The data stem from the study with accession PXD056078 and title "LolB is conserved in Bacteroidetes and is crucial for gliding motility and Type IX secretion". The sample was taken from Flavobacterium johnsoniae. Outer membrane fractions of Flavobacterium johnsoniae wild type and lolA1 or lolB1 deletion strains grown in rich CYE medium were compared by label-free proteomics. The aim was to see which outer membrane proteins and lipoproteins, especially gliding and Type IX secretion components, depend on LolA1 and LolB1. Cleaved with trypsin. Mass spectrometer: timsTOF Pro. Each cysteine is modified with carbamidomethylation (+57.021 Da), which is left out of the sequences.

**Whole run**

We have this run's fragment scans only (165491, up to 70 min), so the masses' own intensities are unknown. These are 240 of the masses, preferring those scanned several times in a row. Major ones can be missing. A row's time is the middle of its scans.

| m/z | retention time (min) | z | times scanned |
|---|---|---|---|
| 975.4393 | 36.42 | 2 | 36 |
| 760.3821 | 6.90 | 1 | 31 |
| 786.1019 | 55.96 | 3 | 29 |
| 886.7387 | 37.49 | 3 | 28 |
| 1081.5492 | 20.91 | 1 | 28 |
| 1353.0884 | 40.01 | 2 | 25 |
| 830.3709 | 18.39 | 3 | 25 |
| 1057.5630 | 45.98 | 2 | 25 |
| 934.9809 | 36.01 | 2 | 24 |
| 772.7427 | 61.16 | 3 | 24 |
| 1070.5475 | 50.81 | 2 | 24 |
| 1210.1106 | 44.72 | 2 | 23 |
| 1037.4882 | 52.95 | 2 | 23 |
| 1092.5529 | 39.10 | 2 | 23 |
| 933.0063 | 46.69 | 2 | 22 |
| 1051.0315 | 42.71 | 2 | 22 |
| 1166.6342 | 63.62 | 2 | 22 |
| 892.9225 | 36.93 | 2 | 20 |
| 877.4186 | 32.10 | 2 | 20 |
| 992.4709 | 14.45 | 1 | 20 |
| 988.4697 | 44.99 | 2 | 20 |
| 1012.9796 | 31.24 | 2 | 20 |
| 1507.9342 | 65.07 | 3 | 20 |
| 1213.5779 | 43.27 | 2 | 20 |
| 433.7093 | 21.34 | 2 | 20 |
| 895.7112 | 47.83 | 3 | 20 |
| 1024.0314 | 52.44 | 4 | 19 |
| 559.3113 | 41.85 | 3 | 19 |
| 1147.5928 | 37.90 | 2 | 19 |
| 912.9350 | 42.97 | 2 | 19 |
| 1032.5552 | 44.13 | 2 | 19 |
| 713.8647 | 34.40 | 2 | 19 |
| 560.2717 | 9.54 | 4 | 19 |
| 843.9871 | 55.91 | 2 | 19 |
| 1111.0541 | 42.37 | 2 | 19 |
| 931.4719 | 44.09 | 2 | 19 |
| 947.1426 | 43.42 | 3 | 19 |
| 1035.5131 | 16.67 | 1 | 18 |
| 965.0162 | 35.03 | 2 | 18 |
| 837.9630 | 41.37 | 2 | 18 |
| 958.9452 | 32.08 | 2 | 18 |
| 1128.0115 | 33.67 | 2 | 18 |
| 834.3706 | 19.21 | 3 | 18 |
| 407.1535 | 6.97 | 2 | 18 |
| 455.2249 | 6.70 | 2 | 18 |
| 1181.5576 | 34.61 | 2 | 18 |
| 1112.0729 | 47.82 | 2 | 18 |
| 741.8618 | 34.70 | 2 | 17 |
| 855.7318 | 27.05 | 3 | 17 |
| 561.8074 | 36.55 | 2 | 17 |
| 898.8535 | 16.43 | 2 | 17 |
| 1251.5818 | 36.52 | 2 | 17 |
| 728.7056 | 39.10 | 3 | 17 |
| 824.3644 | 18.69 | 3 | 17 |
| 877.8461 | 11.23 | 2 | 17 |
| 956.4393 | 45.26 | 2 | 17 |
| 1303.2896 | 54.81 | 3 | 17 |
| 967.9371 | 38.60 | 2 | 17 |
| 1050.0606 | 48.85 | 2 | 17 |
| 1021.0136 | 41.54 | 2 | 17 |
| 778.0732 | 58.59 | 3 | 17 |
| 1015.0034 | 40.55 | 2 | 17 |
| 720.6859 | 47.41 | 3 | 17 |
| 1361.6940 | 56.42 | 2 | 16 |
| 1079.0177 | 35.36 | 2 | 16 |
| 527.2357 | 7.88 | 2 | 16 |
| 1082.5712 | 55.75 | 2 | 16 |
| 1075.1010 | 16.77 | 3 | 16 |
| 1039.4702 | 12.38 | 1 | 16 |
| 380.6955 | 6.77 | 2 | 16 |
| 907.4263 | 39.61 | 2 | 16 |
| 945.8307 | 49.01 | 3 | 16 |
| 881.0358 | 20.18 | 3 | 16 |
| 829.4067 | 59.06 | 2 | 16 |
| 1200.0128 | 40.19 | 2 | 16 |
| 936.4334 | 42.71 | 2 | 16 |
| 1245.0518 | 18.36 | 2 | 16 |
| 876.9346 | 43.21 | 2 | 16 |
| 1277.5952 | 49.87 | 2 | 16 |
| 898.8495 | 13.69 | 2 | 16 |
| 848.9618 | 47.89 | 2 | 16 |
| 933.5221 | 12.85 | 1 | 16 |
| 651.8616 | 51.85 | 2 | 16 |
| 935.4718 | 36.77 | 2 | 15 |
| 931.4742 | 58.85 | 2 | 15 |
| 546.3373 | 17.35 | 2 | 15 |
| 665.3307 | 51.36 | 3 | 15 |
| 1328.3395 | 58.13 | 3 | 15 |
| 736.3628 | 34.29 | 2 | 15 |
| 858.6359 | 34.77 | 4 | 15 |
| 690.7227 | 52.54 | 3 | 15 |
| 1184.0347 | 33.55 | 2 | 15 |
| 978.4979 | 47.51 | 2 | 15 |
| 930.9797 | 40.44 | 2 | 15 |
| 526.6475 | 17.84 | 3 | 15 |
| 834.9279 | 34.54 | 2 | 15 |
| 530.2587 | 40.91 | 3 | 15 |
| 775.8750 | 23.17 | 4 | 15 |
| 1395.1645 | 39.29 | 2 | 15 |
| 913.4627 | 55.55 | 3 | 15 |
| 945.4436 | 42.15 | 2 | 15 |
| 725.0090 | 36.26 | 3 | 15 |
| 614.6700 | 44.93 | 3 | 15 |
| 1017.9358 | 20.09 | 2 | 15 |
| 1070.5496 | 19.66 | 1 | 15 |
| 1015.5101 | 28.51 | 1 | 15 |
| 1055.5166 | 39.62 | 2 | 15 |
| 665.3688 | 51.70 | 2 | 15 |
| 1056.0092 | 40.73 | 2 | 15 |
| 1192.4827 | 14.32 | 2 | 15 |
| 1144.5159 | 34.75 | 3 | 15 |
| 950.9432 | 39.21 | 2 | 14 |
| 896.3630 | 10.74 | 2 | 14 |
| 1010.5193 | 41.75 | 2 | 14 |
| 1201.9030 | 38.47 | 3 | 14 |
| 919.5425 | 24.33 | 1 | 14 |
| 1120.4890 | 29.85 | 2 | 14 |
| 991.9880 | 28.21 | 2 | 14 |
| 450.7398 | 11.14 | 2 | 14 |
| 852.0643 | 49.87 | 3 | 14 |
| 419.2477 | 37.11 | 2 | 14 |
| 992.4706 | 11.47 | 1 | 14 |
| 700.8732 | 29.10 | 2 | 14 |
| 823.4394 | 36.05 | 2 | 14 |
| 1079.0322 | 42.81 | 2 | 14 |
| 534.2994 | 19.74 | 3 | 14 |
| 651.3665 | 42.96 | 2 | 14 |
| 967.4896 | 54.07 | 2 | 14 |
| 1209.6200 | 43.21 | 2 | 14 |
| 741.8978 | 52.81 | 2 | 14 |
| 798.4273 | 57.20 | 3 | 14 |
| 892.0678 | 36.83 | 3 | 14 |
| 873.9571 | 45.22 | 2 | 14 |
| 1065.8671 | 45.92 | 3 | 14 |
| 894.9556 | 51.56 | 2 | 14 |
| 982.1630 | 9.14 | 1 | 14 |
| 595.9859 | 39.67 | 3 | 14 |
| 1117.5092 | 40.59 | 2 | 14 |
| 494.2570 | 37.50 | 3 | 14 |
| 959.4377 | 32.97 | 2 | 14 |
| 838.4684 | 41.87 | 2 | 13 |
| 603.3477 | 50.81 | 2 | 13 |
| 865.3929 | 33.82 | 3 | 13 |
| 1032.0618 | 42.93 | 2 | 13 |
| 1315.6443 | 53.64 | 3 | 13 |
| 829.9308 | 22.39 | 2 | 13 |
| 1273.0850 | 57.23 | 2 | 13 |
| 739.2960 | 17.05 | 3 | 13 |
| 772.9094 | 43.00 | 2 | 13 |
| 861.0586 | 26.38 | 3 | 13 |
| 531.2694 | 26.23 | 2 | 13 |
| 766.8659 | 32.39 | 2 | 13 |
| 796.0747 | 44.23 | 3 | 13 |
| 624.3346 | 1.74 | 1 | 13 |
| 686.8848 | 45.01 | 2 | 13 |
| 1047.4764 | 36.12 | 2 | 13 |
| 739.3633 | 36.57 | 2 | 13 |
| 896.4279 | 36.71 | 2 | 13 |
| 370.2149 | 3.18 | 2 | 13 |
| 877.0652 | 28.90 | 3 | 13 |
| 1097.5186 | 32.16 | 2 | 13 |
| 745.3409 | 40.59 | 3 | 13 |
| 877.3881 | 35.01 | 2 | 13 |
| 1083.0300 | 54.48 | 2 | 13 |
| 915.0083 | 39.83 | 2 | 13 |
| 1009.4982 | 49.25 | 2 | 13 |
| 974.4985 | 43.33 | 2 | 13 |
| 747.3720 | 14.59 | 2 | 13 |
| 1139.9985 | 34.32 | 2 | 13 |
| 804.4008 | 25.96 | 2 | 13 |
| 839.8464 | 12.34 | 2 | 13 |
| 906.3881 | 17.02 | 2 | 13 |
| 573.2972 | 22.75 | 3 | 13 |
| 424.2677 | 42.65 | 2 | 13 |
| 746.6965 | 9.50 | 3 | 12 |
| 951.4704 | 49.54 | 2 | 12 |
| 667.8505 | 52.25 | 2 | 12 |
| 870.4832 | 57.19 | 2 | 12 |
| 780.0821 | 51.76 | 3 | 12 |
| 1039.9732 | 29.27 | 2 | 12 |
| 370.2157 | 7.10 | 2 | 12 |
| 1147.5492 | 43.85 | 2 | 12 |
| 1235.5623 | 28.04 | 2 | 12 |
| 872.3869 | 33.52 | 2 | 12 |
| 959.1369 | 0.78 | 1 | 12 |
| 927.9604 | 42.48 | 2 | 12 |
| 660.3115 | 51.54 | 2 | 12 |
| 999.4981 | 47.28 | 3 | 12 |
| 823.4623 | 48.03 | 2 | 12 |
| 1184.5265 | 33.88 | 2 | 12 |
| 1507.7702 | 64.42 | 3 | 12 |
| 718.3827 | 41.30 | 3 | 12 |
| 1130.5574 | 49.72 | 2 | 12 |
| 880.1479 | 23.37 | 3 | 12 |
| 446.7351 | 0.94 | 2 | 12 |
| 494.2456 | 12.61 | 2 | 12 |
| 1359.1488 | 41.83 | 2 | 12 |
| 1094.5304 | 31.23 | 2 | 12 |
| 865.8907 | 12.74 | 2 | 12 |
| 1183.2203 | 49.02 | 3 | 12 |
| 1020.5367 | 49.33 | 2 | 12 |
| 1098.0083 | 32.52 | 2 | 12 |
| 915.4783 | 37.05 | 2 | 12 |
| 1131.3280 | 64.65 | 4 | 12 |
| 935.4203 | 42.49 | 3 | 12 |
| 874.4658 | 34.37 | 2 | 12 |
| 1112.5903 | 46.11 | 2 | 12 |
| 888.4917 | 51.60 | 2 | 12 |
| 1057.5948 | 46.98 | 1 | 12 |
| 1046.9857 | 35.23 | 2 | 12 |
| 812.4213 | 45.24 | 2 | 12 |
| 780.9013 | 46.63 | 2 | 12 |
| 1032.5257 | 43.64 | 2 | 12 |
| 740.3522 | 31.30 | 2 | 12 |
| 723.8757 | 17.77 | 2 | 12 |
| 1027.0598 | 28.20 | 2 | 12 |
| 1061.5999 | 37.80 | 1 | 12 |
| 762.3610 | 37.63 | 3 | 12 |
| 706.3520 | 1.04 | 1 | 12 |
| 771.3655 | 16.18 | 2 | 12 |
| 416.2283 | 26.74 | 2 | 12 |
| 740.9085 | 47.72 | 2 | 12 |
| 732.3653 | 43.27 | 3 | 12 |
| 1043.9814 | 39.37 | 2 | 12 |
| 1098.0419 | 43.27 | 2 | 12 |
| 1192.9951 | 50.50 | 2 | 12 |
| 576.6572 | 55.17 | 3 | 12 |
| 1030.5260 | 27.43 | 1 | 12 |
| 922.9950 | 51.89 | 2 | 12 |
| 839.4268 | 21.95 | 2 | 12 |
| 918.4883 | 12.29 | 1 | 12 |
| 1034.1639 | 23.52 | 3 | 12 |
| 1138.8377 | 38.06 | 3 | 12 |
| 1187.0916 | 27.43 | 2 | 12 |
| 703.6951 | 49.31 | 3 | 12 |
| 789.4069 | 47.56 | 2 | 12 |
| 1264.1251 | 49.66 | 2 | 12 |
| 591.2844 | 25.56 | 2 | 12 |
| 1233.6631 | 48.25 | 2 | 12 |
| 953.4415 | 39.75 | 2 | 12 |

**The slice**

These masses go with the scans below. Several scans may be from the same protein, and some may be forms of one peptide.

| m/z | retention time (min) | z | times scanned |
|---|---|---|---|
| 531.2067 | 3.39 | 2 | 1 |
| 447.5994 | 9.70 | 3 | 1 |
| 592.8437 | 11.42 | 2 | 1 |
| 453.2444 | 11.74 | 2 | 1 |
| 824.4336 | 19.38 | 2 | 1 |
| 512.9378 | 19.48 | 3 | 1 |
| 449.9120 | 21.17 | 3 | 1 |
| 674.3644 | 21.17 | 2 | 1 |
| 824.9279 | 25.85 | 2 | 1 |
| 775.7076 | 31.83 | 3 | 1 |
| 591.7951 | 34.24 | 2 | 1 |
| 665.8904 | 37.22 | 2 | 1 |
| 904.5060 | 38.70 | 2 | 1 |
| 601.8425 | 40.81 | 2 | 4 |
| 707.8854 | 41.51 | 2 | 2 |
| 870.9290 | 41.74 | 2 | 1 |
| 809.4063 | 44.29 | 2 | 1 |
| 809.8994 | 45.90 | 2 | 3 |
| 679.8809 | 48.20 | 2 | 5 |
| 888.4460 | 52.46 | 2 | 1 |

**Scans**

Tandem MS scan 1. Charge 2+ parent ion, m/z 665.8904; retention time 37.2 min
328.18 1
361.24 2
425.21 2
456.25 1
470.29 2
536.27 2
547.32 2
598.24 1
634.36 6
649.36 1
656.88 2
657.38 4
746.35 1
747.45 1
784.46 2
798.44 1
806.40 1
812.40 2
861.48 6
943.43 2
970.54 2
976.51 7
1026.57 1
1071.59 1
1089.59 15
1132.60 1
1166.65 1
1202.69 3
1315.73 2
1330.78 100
Fragment matches:
y(3) +TIK: 361.24
y(4) +W: 547.32
y(5) +S: 634.36
y(6) +I: 747.45
y(7) +N: 861.48
y(8) +D: 976.51
y(9) +I: 1089.59
y(10) +I: 1202.69
b(4): 470.29
b(7) +NIS: 784.46
b(8) +W: 970.54
b(9) +T: 1071.59
b(10)-H2O: 1166.65
prec-H2O^2: 656.88
prec-NH3^2: 657.38
prec: 1330.78
Interpretation: KIIDNISWTIK, probability 0.50 / KILDNISWTIK, probability 0.50

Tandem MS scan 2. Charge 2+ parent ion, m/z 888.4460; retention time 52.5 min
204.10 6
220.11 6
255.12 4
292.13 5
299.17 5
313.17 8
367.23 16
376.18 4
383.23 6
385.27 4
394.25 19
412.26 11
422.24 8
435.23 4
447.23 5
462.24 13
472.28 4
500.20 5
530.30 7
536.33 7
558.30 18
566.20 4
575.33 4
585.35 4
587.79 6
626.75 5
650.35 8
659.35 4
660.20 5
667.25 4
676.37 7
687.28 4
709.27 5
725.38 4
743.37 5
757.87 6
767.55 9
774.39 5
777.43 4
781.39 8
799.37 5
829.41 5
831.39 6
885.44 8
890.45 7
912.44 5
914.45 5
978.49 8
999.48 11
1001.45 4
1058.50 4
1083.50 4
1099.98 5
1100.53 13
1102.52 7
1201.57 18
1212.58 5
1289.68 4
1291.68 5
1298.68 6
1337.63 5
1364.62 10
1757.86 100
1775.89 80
Fragment matches:
y(3) +FQK: 422.24
y(5) +DL: 650.35
y(6) +M: 781.39
y(7) +M: 912.44
y(8) +S: 999.48
y(9) +T: 1100.53
y(10) +T: 1201.57
y(11) +Y: 1364.62
b(4): 412.26
b(6) +YT: 676.37
y(9)-NH3: 1083.50
b(4)-H2O: 394.25
b(5)-NH3: 558.30
b(6)-NH3: 659.35
b(12)-NH3: 1337.63
prec: 1775.89
internal-GIYT: 435.23
Interpretation: QIGIYTTSMMDLFQK, probability 0.99

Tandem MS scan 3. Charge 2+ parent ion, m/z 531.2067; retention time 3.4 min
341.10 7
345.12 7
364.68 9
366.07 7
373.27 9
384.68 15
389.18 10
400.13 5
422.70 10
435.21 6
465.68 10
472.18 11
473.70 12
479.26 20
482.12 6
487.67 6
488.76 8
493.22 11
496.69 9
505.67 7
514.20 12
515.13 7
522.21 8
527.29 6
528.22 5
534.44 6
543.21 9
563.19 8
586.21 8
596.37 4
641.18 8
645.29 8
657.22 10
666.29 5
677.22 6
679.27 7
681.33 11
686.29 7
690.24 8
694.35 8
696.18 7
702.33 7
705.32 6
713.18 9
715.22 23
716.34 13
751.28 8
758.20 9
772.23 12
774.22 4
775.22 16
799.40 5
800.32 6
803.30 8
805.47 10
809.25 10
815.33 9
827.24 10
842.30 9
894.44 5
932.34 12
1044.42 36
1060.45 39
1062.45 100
Fragment matches: -
Interpretation: unknown

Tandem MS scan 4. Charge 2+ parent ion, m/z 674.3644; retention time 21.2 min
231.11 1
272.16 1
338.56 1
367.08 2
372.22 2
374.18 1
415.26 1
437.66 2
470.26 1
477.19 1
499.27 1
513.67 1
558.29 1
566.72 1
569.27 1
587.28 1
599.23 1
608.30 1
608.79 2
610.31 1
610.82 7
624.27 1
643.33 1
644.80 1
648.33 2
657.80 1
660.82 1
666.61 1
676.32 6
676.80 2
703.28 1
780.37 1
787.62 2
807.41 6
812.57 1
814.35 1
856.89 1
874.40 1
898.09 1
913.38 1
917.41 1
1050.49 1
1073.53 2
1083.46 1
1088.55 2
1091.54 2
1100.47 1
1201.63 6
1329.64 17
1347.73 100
Fragment matches:
y(10): 1091.54
b(4): 415.26
b(10): 1088.55
b(11) +I: 1201.63
y(10)-H2O: 1073.53
prec: 1347.73
Interpretation: KKGTGESVWDIK, probability 0.90

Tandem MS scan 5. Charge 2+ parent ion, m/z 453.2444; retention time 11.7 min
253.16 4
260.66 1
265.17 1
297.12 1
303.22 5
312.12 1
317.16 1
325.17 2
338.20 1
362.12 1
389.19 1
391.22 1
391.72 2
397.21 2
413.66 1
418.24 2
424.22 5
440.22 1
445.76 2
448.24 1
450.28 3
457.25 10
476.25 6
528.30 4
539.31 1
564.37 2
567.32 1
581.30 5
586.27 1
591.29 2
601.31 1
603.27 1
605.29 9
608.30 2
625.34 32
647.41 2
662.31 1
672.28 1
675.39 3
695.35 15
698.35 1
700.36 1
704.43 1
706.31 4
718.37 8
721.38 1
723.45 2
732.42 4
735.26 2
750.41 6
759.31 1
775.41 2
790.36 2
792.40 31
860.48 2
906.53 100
Fragment matches:
y(2) +KR: 303.22
y(3) +D: 418.24
y(4) +Y: 581.30
y(5) +N: 695.35
y(6) +P: 792.40
b(5): 603.27
Interpretation: LPNYDKR, probability 0.99

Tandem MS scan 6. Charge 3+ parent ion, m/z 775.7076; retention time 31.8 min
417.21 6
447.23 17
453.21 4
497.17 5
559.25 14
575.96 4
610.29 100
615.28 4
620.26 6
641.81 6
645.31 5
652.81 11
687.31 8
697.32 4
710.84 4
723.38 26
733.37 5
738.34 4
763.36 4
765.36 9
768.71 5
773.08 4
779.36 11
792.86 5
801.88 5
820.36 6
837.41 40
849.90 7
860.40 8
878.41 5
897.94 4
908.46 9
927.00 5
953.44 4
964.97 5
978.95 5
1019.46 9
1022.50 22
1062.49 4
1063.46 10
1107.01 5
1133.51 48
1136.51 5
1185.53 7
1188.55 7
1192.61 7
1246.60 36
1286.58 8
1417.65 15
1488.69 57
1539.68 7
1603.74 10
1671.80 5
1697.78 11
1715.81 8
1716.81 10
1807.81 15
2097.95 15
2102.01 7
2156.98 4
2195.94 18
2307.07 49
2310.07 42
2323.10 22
Fragment matches: -
Interpretation: no peptide assigned

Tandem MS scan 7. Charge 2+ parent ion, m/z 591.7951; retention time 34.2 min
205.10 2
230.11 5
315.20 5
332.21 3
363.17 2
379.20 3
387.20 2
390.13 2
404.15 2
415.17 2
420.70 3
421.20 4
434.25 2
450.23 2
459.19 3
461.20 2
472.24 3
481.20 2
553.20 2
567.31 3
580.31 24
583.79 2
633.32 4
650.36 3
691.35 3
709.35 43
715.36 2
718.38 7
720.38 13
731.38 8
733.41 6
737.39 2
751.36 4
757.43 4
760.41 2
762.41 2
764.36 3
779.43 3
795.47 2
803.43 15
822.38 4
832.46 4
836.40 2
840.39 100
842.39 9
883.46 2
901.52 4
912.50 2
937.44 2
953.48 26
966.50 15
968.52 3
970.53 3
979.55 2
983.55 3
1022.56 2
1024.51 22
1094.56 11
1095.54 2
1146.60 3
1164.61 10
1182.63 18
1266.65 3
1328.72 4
Fragment matches:
y(4): 580.31
y(5) +E: 709.35
y(6) +M: 840.39
y(6)^2: 420.70
y(7) +I: 953.48
y(8) +A: 1024.51
y(9) +A: 1095.54
b(3) +SAA: 230.11
y(6)-H2O: 822.38
internal-MEE: 390.13
Interpretation: SAAIMEEYIR, probability 0.99

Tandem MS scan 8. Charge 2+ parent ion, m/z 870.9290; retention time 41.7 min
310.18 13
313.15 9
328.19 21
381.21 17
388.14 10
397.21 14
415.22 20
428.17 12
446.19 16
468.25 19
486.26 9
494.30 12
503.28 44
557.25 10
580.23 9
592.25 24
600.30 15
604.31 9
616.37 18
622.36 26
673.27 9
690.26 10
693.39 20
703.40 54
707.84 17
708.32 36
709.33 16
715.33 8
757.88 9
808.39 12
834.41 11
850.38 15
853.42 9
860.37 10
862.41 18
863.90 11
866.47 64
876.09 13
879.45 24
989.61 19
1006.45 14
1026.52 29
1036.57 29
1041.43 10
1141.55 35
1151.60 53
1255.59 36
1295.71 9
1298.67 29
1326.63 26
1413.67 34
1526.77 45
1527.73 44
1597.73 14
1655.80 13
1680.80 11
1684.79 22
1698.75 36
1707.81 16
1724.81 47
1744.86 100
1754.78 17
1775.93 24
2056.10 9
Fragment matches:
y(2) +YK: 310.18
y(3) +A: 381.21
y(4) +L: 494.30
y(5) +Q: 622.36
y(6) +A: 693.39
y(8) +DA: 879.45
y(9) +F: 1026.52
y(10) +D: 1141.55
y(11) +N: 1255.59
y(12) +A: 1326.63
y(13) +S: 1413.67
y(14) +I: 1526.77
b(3) +DVI: 328.19
b(4) +S: 415.22
b(5) +A: 486.26
b(6) +N: 600.30
b(7) +D: 715.33
b(8) +F: 862.41
b(4)-H2O: 397.21
b(5)-H2O: 468.25
a(8): 834.41
internal-SAND: 388.14
Interpretation: DVISANDFDAAQLAYK, probability 0.99

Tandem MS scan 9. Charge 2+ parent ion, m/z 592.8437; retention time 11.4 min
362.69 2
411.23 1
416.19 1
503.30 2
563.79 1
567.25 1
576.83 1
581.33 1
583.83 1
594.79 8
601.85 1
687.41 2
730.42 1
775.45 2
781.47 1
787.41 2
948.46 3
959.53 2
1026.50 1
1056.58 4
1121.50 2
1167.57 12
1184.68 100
Fragment matches:
y(4): 503.30
y(6) +AI: 687.41
y(9) +GQS: 959.53
y(10) +P: 1056.58
b(4): 411.23
b(8): 781.47
prec-H2O^2: 583.83
prec: 1184.68
Interpretation: KPGQSAIVTQR, probability 0.90

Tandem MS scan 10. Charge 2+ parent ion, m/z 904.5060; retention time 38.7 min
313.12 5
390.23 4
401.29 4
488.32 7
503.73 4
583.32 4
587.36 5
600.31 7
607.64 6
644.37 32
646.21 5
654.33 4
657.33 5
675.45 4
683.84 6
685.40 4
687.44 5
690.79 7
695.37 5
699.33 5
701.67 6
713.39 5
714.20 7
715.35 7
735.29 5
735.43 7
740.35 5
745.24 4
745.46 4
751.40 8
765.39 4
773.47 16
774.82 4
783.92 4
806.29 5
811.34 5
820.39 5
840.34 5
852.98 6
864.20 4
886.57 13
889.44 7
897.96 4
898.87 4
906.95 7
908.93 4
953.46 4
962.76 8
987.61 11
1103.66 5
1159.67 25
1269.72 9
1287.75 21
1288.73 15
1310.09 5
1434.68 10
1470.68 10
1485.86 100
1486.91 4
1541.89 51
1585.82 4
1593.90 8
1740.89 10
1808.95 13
Fragment matches: -
Interpretation: not identified

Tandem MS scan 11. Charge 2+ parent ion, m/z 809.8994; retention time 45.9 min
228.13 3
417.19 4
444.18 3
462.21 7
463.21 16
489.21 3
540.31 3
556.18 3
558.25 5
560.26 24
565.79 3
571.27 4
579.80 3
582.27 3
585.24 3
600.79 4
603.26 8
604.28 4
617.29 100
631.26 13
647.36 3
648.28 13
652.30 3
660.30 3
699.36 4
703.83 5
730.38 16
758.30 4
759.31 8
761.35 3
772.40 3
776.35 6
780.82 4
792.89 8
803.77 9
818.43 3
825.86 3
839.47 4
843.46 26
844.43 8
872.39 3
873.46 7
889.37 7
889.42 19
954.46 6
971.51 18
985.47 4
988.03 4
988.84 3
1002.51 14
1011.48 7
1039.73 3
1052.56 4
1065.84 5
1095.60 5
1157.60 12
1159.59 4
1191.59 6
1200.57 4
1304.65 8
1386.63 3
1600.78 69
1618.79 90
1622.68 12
Fragment matches:
y(5): 463.21
y(6) +P: 560.26
y(7) +G: 617.29
y(8) +I: 730.38
y(9) +L: 843.46
y(10) +Q: 971.51
y(11) +W: 1157.60
y(12) +F: 1304.65
b(4): 462.21
b(5) +W: 648.28
b(6) +Q: 776.35
b(7) +L: 889.42
b(8) +I: 1002.51
b(5)-NH3: 631.26
b(6)-NH3: 759.31
b(7)-NH3: 872.39
b(8)-NH3: 985.47
prec: 1618.79
Interpretation: QGEFWQLIGPN(deam)GSGK, probability 0.85

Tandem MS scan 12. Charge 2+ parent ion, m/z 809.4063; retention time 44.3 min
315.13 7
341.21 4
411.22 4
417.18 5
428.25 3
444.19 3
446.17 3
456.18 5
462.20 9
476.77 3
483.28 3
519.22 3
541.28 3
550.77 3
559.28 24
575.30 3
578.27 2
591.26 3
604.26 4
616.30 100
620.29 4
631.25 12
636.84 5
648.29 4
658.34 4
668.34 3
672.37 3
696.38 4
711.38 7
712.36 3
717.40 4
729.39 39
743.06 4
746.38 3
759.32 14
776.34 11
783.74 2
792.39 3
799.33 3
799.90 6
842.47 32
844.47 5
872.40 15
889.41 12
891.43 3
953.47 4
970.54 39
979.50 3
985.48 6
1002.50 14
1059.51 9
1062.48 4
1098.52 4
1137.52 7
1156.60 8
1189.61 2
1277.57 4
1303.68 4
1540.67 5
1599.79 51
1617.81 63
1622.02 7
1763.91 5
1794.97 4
Against scan 11, this peptide measures about 0.99 Da lighter. The peaks in common include scan 11's b(4), b(6), b(7) and b(8). Moved by the same mass: scan 11's y(6) to 559.28, y(7) to 616.30, y(8) to 729.39, y(9) to 842.47, y(10) to 970.54.
Fragment matches:
y(6): 559.28
y(7) +G: 616.30
y(8) +I: 729.39
y(9) +L: 842.47
y(10) +Q: 970.54
y(12) +FW: 1303.68
b(3) +QGE: 315.13
b(4) +F: 462.20
b(6) +WQ: 776.34
b(7) +L: 889.41
b(8) +I: 1002.50
b(9) +G: 1059.51
b(10) +P: 1156.60
y(6)-H2O: 541.28
y(8)-H2O: 711.38
y(8)-NH3: 712.36
y(10)-H2O^2: 476.77
b(4)-H2O: 444.19
b(5)-NH3: 631.25
b(6)-NH3: 759.32
b(7)-NH3: 872.40
b(8)-NH3: 985.48
prec: 1617.81
internal-FWQL: 575.30
Interpretation: QGEFWQLIGPNGSGK, probability 0.99

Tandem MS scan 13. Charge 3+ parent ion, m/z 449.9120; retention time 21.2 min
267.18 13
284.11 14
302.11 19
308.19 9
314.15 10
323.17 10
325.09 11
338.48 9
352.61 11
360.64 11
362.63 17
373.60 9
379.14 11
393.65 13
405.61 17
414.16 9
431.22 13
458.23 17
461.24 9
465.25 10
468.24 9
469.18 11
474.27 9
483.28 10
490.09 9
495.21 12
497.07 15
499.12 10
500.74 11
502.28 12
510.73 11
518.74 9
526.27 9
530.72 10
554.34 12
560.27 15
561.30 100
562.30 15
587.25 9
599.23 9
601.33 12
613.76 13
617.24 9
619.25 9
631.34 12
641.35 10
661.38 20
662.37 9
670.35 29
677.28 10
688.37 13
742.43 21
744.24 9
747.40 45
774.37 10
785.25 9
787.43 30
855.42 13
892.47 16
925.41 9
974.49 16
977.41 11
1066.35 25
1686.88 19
Fragment matches:
y(4): 561.30
y(6) +SV: 747.40
b(6): 601.33
b(7) +S: 688.37
b(8) +V: 787.43
y(8)-H2O^2: 458.23
b(7)-H2O: 670.35
Interpretation: KKGTGESVWDIK, probability 0.90

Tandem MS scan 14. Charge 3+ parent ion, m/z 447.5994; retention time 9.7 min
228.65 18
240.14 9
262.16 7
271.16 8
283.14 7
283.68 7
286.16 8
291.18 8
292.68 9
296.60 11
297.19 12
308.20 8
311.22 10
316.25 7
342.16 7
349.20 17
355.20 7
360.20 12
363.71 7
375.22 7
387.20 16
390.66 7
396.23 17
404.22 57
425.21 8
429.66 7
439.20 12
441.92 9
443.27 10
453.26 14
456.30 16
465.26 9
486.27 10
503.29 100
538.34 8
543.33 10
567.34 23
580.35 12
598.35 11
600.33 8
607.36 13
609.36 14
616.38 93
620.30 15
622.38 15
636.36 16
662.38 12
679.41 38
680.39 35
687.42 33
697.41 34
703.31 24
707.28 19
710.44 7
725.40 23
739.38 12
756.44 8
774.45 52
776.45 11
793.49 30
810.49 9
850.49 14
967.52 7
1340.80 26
Compared with scan 9, the neutral mass is about 156.10 Da heavier. Recurring here: scan 9's y(4) and y(6). Moved by the same mass: that scan's b(4) to 567.34 (b(5) here).
Fragment matches:
y(3) +TQR: 404.22
y(4) +V: 503.29
y(5) +I: 616.38
y(6) +A: 687.42
y(7) +S: 774.45
b(5): 567.34
b(7) +SA: 725.40
y(3)-NH3: 387.20
y(4)-NH3: 486.27
y(7)-H2O: 756.44
b(6)-H2O: 636.36
a(7): 697.41
prec-NH3^3: 441.92
internal-PGQ: 283.14
Interpretation: RKPGQSAIVTQR, probability 0.90

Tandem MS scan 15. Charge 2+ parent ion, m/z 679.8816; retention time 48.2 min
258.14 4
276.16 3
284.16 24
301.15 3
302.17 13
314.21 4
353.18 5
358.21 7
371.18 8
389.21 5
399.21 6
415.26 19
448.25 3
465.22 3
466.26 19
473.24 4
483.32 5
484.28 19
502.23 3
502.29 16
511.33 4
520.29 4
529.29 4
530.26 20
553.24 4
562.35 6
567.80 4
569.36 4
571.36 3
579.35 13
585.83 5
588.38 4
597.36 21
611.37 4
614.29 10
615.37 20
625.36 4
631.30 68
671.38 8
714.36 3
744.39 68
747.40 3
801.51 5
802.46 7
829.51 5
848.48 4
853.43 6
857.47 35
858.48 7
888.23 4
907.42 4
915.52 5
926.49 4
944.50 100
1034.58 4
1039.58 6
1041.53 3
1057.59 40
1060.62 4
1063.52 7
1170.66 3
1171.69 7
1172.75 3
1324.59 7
Fragment matches:
y(3) +NPK: 358.21
y(4) +D: 473.24
y(5) +G: 530.26
y(6) +T: 631.30
y(7) +I: 744.39
y(8) +L: 857.47
y(9) +S: 944.50
y(10) +L: 1057.59
y(10)^2: 529.29
y(11) +I: 1170.66
b(3) +STI: 302.17
b(4) +L: 415.26
b(5) +S: 502.29
b(6) +L: 615.37
b(8) +IT: 829.51
y(6)-NH3: 614.29
y(9)-H2O: 926.49
y(10)-H2O: 1039.58
y(10)-H2O^2: 520.29
b(3)-H2O: 284.16
b(5)-H2O: 484.28
b(6)-H2O: 597.36
a(8): 801.51
prec-NH3^2: 671.38
internal-ILS: 314.21
Interpretation: STILSLITGDNPK, probability 0.99

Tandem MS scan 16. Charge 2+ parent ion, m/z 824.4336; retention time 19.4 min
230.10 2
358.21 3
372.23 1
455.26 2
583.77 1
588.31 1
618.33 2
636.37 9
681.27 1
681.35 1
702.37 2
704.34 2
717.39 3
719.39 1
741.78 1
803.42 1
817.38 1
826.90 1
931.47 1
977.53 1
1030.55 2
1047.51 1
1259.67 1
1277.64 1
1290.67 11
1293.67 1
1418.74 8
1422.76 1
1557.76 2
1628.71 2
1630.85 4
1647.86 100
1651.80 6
Fragment matches:
y(3) +PQK: 372.23
y(8): 931.47
y(9) +V: 1030.55
y(11) +PY: 1290.67
y(12) +K: 1418.74
b(3) +TQK: 358.21
b(4) +P: 455.26
b(5) +Y: 618.33
b(6) +V: 717.39
b(10)^2: 588.31
prec: 1647.86
Interpretation: TQKPYVEVETTPQK, probability 0.99

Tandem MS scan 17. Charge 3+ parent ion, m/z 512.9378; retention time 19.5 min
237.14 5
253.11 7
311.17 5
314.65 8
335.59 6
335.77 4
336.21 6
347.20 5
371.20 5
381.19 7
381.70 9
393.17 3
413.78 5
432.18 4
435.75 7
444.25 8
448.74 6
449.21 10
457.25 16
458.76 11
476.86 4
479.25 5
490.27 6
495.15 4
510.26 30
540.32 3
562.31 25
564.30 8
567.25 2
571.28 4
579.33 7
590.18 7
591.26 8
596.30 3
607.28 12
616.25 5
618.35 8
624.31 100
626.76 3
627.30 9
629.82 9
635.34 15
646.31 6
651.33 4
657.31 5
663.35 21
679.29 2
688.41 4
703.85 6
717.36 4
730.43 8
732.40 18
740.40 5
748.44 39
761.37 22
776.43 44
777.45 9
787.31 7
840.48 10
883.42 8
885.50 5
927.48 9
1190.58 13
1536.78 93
Fragment matches:
y(3) +TAR: 347.20
y(4) +Y: 510.26
y(5) +N: 624.31
y(6) +H: 761.37
y(6)^2: 381.19
b(4): 562.31
b(5) +T: 663.35
b(6) +L: 776.43
b(7)^2 +H: 457.25
b(9) +NY: 1190.58
b(10)^2 +T: 646.31
y(5)-NH3: 607.28
y(8)-H2O^2: 479.25
y(11)-NH3^2: 703.85
b(7)-NH3^2: 448.74
prec: 1536.78
Interpretation: LRYETLHNYTAR, probability 0.99

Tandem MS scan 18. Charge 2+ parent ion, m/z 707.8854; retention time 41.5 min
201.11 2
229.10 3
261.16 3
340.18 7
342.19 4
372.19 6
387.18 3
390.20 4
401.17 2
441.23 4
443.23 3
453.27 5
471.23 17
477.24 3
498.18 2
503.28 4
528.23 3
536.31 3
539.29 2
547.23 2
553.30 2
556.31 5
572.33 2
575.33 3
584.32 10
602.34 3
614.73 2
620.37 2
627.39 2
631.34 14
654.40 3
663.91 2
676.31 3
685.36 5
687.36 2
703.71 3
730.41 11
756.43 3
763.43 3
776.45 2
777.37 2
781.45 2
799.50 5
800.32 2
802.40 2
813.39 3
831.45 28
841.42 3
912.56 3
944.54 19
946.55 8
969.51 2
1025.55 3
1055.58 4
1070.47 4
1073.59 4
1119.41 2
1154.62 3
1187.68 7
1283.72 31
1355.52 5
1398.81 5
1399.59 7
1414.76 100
Fragment matches:
y(2) +NK: 261.16
y(3) +E: 390.20
y(4) +I: 503.28
y(6) +GA: 631.34
y(7) +V: 730.41
y(8) +T: 831.45
y(9) +I: 944.54
y(10) +E: 1073.59
y(12) +PI: 1283.72
b(2) +MP: 229.10
b(3) +I: 342.19
b(4) +E: 471.23
b(5) +I: 584.32
b(6) +T: 685.36
b(10): 1025.55
b(11) +E: 1154.62
y(3)-H2O: 372.19
y(5)-H2O: 556.31
y(10)-H2O: 1055.58
a(2): 201.11
a(4): 443.23
prec: 1414.76
internal-PIEI: 453.27
Interpretation: MPIEITVGAIENK, probability 0.99

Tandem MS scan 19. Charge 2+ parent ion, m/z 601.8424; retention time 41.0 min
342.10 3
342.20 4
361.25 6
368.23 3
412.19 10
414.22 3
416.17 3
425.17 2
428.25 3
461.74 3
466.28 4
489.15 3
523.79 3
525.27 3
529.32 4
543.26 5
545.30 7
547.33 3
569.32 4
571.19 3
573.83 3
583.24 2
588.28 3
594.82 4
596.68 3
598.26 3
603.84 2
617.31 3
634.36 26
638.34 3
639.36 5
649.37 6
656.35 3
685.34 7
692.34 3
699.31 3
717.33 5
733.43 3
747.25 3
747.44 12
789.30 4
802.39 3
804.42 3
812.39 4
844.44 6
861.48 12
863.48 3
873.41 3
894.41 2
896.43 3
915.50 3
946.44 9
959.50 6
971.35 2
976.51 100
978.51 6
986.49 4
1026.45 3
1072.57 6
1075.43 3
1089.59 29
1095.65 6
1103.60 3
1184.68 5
Fragment matches:
y(3) +TIK: 361.25
y(4) +W: 547.33
y(5) +S: 634.36
y(6) +I: 747.44
y(7) +N: 861.48
y(8) +D: 976.51
y(9) +I: 1089.59
y(9)^2: 545.30
b(3) +IID: 342.20
y(4)-H2O: 529.32
y(8)-NH3: 959.50
y(9)-NH3: 1072.57
b(6)-H2O: 638.34
Interpretation: IIDNISWTIK, probability 0.50 / ILDNISWTIK, probability 0.50

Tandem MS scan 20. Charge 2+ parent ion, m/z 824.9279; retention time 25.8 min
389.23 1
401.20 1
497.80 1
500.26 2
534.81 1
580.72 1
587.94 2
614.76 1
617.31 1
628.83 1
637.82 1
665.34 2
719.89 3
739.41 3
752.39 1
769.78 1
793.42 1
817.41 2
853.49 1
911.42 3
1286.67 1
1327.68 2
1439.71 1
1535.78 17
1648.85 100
Fragment matches:
y(3) +LEK: 389.23
y(13): 1535.78
b(8): 853.49
prec: 1648.85
Interpretation: IPLTEGKNDYELEK, probability 0.60

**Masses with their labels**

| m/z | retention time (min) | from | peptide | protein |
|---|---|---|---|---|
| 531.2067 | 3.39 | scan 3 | unlabelled | - |
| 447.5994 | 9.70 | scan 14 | RKPGQSAIVTQR | aroC |
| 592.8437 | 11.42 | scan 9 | KPGQSAIVTQR | aroC |
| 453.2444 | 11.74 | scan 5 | LPNYDKR | Uncharacterized protein (A0A1M5J2P9) |
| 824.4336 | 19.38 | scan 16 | TQKPYVEVETTPQK | HlyD family secretion protein (A0A1M5G416) |
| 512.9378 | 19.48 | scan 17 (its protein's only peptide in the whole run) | LRYETLHNYTAR | coaX (rests on one peptide) |
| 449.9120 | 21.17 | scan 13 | KKGTGESVWDIK | ABC transporter related (A5FGL8) |
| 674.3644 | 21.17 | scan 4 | KKGTGESVWDIK | ABC transporter related (A5FGL8) |
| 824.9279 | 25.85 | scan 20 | IPLTEGKNDYELEK (uncertain) | Uncharacterized protein (A0A1M5J2P9), if the peptide is right |
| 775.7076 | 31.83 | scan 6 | unlabelled | - |
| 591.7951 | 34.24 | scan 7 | SAAIMEEYIR | aroC |
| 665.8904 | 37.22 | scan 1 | KIIDNISWTIK (I or L uncertain) | ABC transporter related (A5FGL8) |
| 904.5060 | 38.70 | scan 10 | unlabelled | - |
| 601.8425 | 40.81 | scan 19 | IIDNISWTIK (I or L uncertain) | ABC transporter related (A5FGL8) |
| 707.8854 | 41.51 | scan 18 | MPIEITVGAIENK | HlyD family secretion protein (A0A1M5G416) |
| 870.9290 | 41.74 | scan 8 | DVISANDFDAAQLAYK | HlyD family secretion protein (A0A1M5G416) |
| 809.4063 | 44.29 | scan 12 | QGEFWQLIGPNGSGK | ABC transporter related (A5FGL8) |
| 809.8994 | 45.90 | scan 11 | QGEFWQLIGPN(deam)GSGK | ABC transporter related (A5FGL8) |
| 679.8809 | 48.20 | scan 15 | STILSLITGDNPK | ABC transporter related (A5FGL8) |
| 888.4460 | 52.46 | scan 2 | QIGIYTTSMMDLFQK | ABC transporter related (A5FGL8) |

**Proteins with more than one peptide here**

- Scans 1, 2, 4, 11, 12, 13, 15 and 19: 6 peptides of ABC transporter related (Fjoh_2622, A5FGL8). These scans cover residues 196-234, 246-257 and 259-273 of its 413 residues.
- Scans 7, 9 and 14: 3 peptides of Chorismate synthase (aroC, A5FB38). These scans cover residues 48-59 and 186-195 of its 352 residues.
- Scans 8, 16 and 18: 3 peptides of HlyD family secretion protein (SAMN05444388_101243, A0A1M5G416). These scans cover residues 131-146, 236-248 and 316-329 of its 371 residues.